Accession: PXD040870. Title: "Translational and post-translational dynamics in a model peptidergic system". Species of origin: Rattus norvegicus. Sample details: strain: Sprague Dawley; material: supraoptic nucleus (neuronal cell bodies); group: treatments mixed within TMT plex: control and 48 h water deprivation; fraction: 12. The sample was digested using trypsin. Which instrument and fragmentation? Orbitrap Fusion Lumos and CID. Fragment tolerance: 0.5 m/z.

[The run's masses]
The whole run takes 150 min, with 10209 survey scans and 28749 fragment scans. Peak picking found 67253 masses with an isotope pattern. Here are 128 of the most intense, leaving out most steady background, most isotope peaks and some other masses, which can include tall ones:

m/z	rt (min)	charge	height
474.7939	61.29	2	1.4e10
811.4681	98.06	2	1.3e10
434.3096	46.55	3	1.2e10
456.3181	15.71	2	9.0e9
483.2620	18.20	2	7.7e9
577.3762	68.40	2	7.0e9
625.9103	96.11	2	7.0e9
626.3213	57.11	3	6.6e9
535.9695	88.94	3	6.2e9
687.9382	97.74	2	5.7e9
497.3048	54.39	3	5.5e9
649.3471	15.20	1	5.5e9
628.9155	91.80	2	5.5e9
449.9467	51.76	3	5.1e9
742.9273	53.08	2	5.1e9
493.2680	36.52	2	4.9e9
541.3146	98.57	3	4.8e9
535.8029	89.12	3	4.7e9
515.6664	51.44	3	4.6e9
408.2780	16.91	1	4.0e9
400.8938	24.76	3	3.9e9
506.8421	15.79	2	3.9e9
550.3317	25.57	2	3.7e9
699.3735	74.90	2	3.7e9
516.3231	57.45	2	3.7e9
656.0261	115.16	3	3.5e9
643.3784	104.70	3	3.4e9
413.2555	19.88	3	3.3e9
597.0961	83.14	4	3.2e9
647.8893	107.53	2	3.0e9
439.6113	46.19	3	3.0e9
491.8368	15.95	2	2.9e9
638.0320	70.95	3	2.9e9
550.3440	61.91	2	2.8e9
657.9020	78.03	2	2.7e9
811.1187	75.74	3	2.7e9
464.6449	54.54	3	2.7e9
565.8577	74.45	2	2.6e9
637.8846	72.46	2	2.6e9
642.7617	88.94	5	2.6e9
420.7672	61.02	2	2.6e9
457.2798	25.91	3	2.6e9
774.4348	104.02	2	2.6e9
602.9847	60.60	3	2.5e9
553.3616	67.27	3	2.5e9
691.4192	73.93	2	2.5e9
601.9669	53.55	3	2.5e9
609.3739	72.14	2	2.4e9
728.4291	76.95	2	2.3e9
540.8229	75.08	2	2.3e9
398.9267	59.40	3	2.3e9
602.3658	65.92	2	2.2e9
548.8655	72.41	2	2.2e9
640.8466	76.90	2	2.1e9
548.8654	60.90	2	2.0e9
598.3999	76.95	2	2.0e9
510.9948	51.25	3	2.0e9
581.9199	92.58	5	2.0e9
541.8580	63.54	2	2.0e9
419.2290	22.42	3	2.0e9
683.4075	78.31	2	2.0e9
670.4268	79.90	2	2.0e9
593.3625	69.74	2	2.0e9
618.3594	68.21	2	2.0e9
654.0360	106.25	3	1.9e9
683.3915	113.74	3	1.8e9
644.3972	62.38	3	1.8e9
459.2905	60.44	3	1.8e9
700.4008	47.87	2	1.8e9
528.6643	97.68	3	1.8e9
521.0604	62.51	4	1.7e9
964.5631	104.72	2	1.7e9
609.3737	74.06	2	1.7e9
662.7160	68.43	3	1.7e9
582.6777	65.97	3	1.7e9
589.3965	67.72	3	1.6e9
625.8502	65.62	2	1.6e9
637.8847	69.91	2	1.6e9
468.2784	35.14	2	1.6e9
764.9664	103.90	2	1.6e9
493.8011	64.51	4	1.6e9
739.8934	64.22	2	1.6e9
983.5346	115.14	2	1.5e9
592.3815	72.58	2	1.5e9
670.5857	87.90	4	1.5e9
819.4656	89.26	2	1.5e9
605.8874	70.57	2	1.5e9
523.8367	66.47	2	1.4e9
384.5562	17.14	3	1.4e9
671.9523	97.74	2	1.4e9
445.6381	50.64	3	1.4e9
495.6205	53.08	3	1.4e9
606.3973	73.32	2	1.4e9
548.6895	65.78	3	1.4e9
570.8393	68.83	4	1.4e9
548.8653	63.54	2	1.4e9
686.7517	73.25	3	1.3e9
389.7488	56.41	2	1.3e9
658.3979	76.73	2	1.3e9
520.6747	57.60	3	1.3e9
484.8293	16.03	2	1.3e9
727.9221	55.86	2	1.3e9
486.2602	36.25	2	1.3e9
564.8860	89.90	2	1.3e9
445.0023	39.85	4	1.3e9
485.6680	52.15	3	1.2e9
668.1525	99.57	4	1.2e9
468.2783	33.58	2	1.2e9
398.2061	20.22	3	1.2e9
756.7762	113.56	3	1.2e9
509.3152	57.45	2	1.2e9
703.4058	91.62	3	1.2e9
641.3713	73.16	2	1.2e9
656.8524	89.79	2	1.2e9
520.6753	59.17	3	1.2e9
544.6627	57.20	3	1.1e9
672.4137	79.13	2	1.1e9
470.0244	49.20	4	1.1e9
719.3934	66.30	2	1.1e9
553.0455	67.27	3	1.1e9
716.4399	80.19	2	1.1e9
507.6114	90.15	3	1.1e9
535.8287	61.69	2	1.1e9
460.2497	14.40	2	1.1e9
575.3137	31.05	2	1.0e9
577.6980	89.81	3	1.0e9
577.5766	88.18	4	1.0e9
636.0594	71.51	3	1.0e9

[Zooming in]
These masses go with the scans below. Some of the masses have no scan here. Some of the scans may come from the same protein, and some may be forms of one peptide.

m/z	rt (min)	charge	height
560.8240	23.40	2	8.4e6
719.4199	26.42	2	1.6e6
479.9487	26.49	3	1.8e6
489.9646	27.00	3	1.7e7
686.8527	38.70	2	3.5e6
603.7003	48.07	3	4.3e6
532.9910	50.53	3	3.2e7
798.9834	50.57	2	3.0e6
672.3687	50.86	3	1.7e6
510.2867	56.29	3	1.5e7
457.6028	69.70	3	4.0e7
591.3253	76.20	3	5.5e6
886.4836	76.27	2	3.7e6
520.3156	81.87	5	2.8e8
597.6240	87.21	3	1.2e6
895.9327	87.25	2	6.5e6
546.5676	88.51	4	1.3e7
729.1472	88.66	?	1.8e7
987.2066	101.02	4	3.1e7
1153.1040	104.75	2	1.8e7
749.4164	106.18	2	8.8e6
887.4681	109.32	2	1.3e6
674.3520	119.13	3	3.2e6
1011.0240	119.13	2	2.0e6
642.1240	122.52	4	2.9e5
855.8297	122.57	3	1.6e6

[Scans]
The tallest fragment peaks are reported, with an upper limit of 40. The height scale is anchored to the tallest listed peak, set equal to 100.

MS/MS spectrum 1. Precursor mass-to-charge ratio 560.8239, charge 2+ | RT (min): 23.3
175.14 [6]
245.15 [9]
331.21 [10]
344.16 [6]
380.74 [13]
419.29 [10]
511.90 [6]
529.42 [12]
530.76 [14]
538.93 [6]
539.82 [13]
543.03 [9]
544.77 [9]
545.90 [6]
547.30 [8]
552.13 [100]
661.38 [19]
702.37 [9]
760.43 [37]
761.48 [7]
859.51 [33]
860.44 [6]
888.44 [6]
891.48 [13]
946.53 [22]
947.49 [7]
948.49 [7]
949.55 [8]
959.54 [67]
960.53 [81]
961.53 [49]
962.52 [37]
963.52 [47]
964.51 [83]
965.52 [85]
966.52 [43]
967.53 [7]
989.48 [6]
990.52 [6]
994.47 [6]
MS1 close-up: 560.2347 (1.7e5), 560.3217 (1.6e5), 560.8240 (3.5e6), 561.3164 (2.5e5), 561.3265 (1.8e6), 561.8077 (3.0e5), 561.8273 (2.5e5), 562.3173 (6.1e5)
Best match: (+304.21)-NQNVVSR [0.99]
Peak labels:
552.13	precursor-H2O²⁺
760.43	b4
859.51	b5
946.53	b6
661.38	b3
529.42	b2-H2O
419.29	b1
702.37	y6
245.15	y2-NH3
547.30	b2
947.49	b6 M+1
761.48	b4 M+1
175.14	y1
860.44	b5 M+1
344.16	y3-NH3

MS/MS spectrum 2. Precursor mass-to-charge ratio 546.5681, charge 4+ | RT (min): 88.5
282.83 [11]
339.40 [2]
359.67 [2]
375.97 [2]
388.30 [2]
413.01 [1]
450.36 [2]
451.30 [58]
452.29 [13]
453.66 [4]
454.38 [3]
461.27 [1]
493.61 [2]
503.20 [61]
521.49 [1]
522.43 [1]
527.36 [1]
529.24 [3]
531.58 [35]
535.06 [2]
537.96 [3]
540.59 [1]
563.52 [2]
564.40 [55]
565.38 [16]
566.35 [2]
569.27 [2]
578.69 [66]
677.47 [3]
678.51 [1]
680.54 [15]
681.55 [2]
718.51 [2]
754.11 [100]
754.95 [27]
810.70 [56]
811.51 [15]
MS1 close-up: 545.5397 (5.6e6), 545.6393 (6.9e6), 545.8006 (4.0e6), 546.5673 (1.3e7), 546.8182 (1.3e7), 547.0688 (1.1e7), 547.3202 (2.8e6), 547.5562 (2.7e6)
Best match: unassigned

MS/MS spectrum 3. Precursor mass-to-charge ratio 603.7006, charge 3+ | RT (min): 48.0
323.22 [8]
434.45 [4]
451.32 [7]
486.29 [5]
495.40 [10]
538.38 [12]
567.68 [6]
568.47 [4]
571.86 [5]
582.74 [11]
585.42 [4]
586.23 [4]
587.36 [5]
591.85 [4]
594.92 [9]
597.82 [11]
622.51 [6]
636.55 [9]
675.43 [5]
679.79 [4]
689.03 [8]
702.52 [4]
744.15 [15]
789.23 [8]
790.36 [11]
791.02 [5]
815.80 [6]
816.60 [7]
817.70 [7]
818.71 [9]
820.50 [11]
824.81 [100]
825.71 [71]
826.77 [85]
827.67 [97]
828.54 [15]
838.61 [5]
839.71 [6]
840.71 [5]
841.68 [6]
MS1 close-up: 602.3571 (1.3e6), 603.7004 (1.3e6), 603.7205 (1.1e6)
Best match: (+304.21)-TQSVLRPGQSK(+304.21) [0.90]
Peak labels:
538.38	y2
597.82	precursor-H2O³⁺
820.50	y5
495.40	b6²⁺
636.55	b9²⁺
594.92	y8²⁺
451.32	y1

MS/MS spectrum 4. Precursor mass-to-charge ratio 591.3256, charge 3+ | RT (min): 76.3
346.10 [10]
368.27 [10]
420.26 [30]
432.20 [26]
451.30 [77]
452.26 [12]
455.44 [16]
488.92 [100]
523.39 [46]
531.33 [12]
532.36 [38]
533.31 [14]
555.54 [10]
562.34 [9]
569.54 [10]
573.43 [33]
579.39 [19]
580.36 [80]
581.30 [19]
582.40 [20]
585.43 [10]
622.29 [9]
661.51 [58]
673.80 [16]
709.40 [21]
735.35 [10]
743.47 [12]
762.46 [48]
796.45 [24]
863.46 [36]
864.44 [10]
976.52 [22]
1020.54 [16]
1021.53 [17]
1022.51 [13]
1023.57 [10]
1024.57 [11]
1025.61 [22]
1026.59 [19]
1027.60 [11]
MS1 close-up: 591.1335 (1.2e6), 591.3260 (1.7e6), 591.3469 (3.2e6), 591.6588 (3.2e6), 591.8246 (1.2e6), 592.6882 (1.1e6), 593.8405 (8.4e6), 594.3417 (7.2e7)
Best match: (+304.21)-DSDLQLSEEK(+304.21) [0.99]
Peak labels:
488.92	b6²⁺
580.36	y2
451.30	y1
661.51	b9²⁺
523.39	b7-H2O²⁺
532.36	b7²⁺
863.46	b5
420.26	b1
432.20	b5²⁺
796.45	y4
976.52	b6
709.40	y3
581.30	y2 M+1
455.44	y5²⁺
1020.54	y6-NH3
452.26	y1 M+1
735.35	b4
864.44	b5 M+1
585.43	precursor-H2O³⁺
622.29	b3
562.34	y2-H2O

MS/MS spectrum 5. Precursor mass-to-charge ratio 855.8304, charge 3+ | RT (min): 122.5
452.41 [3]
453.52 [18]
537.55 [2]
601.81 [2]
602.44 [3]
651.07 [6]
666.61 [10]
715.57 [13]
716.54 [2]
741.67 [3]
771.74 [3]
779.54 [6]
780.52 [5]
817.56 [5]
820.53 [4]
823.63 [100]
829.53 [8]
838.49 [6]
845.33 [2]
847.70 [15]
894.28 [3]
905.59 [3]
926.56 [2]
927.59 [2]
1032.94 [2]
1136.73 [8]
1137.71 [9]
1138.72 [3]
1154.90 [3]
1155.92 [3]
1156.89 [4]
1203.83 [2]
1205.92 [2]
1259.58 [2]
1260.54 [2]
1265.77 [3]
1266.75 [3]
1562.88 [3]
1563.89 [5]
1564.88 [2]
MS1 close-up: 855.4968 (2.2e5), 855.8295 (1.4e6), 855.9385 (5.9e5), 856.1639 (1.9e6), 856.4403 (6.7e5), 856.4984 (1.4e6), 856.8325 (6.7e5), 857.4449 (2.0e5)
Best match: (+304.21)-VK(+304.21)S(+79.97)PAEEPLFPAPLLLR [0.90]
Peak labels:
823.63	precursor-H3PO4³⁺
453.52	b3-H3PO4²⁺
666.61	b7-H3PO4²⁺
1136.73	y10
779.54	y7
651.07	b6²⁺
820.53	b9²⁺
771.74	b9-H3PO4²⁺
1562.88	y14
905.59	b3-H3PO4
1265.77	y11
601.81	b6-H3PO4²⁺
1032.94	y16-H3PO4²⁺
926.56	y8
537.55	b5-H3PO4²⁺

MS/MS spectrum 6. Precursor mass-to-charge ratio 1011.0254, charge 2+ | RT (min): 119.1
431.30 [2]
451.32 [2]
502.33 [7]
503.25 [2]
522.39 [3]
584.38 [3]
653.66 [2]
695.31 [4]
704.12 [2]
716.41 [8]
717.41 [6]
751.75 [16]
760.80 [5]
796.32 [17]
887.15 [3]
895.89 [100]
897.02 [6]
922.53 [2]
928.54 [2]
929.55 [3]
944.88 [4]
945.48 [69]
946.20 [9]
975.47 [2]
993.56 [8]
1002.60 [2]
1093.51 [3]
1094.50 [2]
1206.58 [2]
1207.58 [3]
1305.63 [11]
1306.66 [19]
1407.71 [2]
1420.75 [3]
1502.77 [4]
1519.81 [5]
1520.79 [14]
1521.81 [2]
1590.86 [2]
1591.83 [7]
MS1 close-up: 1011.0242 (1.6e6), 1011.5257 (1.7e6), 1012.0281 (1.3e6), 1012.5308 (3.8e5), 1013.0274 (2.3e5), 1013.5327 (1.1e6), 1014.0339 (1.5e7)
Best match: (+304.21)-NEEDATELVTLAQAVN [0.90]
Peak labels:
1305.63	b9
716.41	y7
502.33	y5
1519.81	b11
1502.77	b11-NH3
1093.51	b7
1590.86	b12
503.25	y5 M+1
1206.58	b8
431.30	y4
1094.50	b7 M+1
928.54	y9

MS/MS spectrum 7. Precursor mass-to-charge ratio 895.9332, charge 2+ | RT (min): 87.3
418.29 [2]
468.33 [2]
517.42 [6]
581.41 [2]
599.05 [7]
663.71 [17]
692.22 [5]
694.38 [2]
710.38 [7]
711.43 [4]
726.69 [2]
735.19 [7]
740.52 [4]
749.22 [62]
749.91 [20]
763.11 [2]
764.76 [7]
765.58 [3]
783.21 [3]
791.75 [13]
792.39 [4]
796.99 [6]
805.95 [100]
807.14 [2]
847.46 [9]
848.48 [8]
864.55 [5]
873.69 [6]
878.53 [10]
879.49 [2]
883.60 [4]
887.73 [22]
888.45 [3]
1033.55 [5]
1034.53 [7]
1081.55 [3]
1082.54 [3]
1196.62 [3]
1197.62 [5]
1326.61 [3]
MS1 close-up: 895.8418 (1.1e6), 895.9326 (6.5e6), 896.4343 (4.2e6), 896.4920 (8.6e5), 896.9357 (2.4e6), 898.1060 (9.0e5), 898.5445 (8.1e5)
Best match: (+304.21)-YLEHGEYEGNLY [0.99]
Peak labels:
749.22	b10²⁺
663.71	b8²⁺
847.46	b4
710.38	b3
1033.55	b6
711.43	b3 M+1
1196.62	b7
1081.55	y9
581.41	b2
468.33	b1

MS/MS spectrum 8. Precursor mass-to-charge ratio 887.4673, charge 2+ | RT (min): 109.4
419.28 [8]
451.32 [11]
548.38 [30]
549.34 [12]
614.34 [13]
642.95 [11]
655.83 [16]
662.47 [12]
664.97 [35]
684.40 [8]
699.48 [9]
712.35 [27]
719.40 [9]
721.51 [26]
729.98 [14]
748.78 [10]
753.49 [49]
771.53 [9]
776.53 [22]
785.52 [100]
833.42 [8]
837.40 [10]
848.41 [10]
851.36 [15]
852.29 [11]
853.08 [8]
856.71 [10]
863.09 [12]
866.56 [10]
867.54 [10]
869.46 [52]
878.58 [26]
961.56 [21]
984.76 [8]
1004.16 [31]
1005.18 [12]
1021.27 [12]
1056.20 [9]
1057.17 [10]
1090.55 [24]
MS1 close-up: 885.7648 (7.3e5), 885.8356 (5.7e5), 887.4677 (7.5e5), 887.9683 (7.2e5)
Best match: (+304.21)-NFPNAIEHTLQW [0.99]
Peak labels:
785.52	b11²⁺
664.97	b9²⁺
548.38	b2-H2O
878.58	precursor-H2O²⁺
1090.55	b7
961.56	b6
848.41	b5
419.28	b1
684.40	y5

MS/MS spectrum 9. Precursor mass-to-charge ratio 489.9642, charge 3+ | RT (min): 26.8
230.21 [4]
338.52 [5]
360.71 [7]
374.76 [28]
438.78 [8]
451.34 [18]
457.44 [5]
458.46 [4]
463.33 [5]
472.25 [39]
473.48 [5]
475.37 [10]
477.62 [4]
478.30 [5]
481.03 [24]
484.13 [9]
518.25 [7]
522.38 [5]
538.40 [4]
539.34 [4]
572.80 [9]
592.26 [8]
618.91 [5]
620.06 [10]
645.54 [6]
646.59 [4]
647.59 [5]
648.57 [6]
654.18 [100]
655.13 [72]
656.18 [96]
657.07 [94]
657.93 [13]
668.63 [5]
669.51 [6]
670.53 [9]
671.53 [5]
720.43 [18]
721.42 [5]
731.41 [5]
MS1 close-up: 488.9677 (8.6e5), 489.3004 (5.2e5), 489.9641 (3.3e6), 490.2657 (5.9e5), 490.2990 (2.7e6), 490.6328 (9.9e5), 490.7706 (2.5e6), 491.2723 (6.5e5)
Best match: (+304.21)-SAERPTAK(+304.21) [0.90]
Peak labels:
374.76	b4²⁺
720.43	y4
451.34	y1
484.13	precursor-H2O³⁺
438.78	y5²⁺
592.26	b3
360.71	y4²⁺
522.38	y2
721.42	y4 M+1
463.33	b2

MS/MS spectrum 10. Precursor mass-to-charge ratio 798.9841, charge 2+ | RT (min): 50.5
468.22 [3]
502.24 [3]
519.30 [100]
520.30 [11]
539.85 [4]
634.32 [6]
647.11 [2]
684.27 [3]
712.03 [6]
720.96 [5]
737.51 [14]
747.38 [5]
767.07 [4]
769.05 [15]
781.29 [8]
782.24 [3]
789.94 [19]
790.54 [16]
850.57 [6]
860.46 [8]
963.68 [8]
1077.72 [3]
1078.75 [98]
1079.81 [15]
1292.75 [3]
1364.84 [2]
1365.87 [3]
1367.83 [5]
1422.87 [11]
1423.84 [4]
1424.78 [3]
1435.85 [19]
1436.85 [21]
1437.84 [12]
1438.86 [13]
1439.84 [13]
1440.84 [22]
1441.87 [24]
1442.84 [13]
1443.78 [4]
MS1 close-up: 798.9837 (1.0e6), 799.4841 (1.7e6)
Best match: (+304.21)-K(+304.21)ILDSQER [0.99]
Peak labels:
519.30	y4
1078.75	b4
789.94	precursor-H2O²⁺
1079.81	b4 M+1
737.51	b1
1422.87	b7
520.30	y4 M+1
860.46	y7
963.68	b3
850.57	b2
634.32	y5
712.03	b7²⁺
747.38	y6
539.85	b4²⁺
1423.84	b7 M+1
502.24	y4-NH3

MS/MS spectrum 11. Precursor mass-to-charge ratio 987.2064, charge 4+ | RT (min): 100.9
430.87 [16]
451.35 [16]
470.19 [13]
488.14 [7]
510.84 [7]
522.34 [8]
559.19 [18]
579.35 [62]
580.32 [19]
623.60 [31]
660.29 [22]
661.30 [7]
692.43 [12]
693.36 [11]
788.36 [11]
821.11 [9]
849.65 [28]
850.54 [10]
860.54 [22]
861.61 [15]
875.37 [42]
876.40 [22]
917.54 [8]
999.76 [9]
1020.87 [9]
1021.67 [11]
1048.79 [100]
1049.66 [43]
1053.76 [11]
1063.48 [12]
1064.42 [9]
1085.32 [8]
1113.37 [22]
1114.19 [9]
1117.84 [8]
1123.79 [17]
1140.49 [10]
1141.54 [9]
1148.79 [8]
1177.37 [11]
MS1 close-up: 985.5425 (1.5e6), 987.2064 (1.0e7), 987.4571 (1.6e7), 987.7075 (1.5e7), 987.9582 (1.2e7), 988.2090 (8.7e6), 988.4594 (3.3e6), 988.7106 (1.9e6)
Best match: (+304.21)-QHC(+57.02)QQNGQQRC(+57.02)PLGC(+57.02)GATLAALEGEQHNC(+57.02)YR [0.30]; (+304.21)-C(+57.02)VPGVC(+57.02)RNGGTC(+57.02)TNAPNGGFRC(+57.02)QC(+57.02)PAGGAFEGPR picked at isotope +3 [0.05]
Peak labels (first sequence):
579.35	b7²⁺
1063.48	y8
1140.49	b7-NH3
1064.42	y8 M+1
1141.54	b7-NH3 M+1

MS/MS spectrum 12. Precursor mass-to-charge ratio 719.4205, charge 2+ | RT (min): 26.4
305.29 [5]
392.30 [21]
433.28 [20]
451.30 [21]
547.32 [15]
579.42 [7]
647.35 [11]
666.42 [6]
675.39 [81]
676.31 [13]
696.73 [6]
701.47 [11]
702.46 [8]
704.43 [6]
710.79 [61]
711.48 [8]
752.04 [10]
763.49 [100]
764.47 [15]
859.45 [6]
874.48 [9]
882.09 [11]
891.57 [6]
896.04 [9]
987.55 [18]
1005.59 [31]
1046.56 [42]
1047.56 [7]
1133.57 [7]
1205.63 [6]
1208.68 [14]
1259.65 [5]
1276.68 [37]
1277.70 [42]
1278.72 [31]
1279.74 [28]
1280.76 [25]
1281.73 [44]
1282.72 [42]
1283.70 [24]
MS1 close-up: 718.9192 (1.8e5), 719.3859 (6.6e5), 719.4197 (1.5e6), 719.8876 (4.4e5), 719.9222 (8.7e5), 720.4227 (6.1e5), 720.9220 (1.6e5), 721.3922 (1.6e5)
Best match: (+304.21)-QNQPSQK(+304.21) [0.99]
Peak labels:
763.49	y4
675.39	b3
710.79	precursor-H2O²⁺
1005.59	y6
451.30	y1
433.28	b1
987.55	b6
547.32	b2
764.47	y4 M+1
676.31	b3 M+1
647.35	a3
874.48	y5-NH3
579.42	y2
666.42	y3
891.57	y5
859.45	b5

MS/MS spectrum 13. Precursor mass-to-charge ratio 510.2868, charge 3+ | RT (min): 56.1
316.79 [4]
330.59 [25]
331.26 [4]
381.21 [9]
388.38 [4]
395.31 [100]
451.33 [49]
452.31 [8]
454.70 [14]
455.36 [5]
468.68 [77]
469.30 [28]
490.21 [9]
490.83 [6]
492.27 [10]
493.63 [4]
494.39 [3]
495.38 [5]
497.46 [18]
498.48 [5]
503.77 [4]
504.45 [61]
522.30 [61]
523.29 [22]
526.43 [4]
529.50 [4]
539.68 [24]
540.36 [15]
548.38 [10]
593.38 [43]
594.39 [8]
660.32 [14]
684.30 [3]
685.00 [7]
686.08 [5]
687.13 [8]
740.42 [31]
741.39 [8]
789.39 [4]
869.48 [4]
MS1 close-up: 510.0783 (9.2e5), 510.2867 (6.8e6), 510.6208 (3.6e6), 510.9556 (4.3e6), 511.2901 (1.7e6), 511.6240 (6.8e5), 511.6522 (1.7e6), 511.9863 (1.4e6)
Best match: (+304.21)-SMHEFAAK(+304.21) [0.99]
Peak labels:
395.31	b4²⁺
468.68	b5²⁺
522.30	y2
451.33	y1
593.38	y3
740.42	y4
539.68	b7²⁺
660.32	b3
452.31	y1 M+1
741.39	y4 M+1
594.39	y3 M+1
503.77	y6²⁺
869.48	y5
789.39	b4

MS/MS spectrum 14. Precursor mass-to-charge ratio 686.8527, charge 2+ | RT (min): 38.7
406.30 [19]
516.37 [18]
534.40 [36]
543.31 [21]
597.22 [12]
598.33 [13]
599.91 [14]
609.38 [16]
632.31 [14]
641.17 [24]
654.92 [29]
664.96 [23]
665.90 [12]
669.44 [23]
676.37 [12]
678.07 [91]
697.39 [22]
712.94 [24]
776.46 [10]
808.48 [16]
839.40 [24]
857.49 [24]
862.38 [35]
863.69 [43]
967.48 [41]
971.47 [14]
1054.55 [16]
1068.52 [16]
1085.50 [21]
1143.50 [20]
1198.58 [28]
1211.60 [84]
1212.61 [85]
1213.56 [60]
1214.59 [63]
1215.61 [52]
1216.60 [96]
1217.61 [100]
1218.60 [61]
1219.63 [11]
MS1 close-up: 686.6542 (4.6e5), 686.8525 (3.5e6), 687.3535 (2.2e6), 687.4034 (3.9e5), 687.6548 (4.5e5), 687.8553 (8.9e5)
Best match: (+304.21)-TQYC(+57.02)NNIR [0.99]
Peak labels:
678.07	precursor-H2O²⁺
967.48	y7
534.40	b2
1198.58	b7
839.40	y6
857.49	b4
669.44	a3
697.39	b3
1085.50	b6
406.30	b1
516.37	b2-H2O or y4
1068.52	b6-NH3
971.47	b5
676.37	y5

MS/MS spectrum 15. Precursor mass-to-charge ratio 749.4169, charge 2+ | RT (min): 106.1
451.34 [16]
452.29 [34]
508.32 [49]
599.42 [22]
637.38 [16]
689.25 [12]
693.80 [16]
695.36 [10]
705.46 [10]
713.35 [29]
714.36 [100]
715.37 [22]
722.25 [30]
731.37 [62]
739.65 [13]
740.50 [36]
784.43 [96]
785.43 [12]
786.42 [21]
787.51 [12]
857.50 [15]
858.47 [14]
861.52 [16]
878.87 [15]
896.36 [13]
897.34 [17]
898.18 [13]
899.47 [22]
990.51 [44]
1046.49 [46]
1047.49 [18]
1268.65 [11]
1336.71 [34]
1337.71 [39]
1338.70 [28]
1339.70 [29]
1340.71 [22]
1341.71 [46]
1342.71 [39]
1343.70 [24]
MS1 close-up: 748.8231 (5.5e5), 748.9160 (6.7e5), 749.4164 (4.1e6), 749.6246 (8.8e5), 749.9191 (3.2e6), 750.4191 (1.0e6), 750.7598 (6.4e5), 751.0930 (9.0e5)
Best match: (+304.21)-FFDFEGK(+304.21) [0.99]
Peak labels:
714.36	b3
784.43	y4
508.32	y2
1046.49	y6
990.51	b5
740.50	precursor-H2O²⁺
452.29	b1
599.42	b2
715.37	b3 M+1
899.47	y5
451.34	y1
637.38	y3
861.52	b4
785.43	y4 M+1

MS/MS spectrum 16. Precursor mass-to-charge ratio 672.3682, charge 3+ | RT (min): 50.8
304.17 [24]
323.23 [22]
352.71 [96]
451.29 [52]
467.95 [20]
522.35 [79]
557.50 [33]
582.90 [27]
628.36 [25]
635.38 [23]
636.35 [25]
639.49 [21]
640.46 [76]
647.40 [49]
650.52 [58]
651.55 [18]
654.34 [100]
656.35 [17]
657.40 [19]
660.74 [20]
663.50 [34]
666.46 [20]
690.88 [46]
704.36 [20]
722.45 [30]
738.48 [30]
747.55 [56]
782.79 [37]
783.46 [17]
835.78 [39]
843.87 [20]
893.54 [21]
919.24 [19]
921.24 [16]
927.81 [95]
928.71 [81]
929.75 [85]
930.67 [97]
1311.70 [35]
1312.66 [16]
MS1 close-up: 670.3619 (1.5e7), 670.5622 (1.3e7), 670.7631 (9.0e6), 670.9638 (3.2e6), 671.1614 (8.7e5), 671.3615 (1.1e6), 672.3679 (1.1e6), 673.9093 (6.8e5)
Best match: (+304.21)-QRN(+0.98)TETEESLAK(+304.21) [0.95]
Peak labels:
352.71	b3²⁺
522.35	y2
747.55	b10²⁺
451.29	y1
647.40	b8²⁺
690.88	b9²⁺
782.79	b11²⁺
1311.70	y9
722.45	y4
738.48	b10-H2O²⁺
582.90	b7²⁺
635.38	y3
666.46	precursor-H2O³⁺
467.95	b5²⁺
704.36	b3
656.35	y9²⁺
1312.66	y9 M+1

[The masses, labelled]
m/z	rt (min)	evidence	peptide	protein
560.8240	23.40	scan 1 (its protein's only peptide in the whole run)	(+304.21)-NQNVVSR	F12 (rests on one peptide)
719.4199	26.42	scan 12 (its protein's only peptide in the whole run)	(+304.21)-QNQPSQK(+304.21)	Tbc1d22a (rests on one peptide)
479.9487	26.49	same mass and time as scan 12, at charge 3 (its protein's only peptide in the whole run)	(+304.21)-QNQPSQK(+304.21)	Tbc1d22a (rests on one peptide)
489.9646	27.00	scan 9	(+304.21)-SAERPTAK(+304.21)	Ajm1
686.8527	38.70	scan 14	(+304.21)-TQYC(+57.02)NNIR	Uba1
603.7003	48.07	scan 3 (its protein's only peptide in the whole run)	(+304.21)-TQSVLRPGQSK(+304.21)	Osbp2 (rests on one peptide)
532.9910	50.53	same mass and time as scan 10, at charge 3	(+304.21)-K(+304.21)ILDSQER	Rgs7
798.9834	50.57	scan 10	(+304.21)-K(+304.21)ILDSQER	Rgs7
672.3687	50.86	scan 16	(+304.21)-QRN(+0.98)TETEESLAK(+304.21)	Guk1
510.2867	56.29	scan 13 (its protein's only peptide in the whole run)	(+304.21)-SMHEFAAK(+304.21)	Gpx4 (rests on one peptide)
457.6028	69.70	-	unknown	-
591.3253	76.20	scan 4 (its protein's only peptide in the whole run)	(+304.21)-DSDLQLSEEK(+304.21)	Ppp4r2 (rests on one peptide)
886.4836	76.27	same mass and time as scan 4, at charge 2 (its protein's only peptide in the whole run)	(+304.21)-DSDLQLSEEK(+304.21)	Ppp4r2 (rests on one peptide)
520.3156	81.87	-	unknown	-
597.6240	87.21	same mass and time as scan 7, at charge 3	(+304.21)-YLEHGEYEGNLY	Pals2
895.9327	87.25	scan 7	(+304.21)-YLEHGEYEGNLY	Pals2
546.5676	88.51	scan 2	unknown	-
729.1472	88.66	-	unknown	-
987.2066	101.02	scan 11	(+304.21)-QHC(+57.02)QQNGQQRC(+57.02)PLGC(+57.02)GATLAALEGEQHNC(+57.02)YR (only a guess)	-
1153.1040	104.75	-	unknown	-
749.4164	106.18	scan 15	(+304.21)-FFDFEGK(+304.21)	Acbd6
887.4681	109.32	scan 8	(+304.21)-NFPNAIEHTLQW	Uba1
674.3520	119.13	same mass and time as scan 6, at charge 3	(+304.21)-NEEDATELVTLAQAVN	Uba1
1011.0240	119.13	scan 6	(+304.21)-NEEDATELVTLAQAVN	Uba1
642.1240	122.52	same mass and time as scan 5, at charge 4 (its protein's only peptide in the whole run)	(+304.21)-VK(+304.21)S(+79.97)PAEEPLFPAPLLLR	Mical3 (rests on one peptide)
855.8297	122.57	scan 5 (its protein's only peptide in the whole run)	(+304.21)-VK(+304.21)S(+79.97)PAEEPLFPAPLLLR	Mical3 (rests on one peptide)

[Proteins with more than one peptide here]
- Scans 6, 8 and 14: 3 peptides of Ubiquitin-like modifier-activating enzyme 1 (Uba1, Q5U300). These scans cover residues 351-366, 636-647 and 716-723 of its 1058 residues.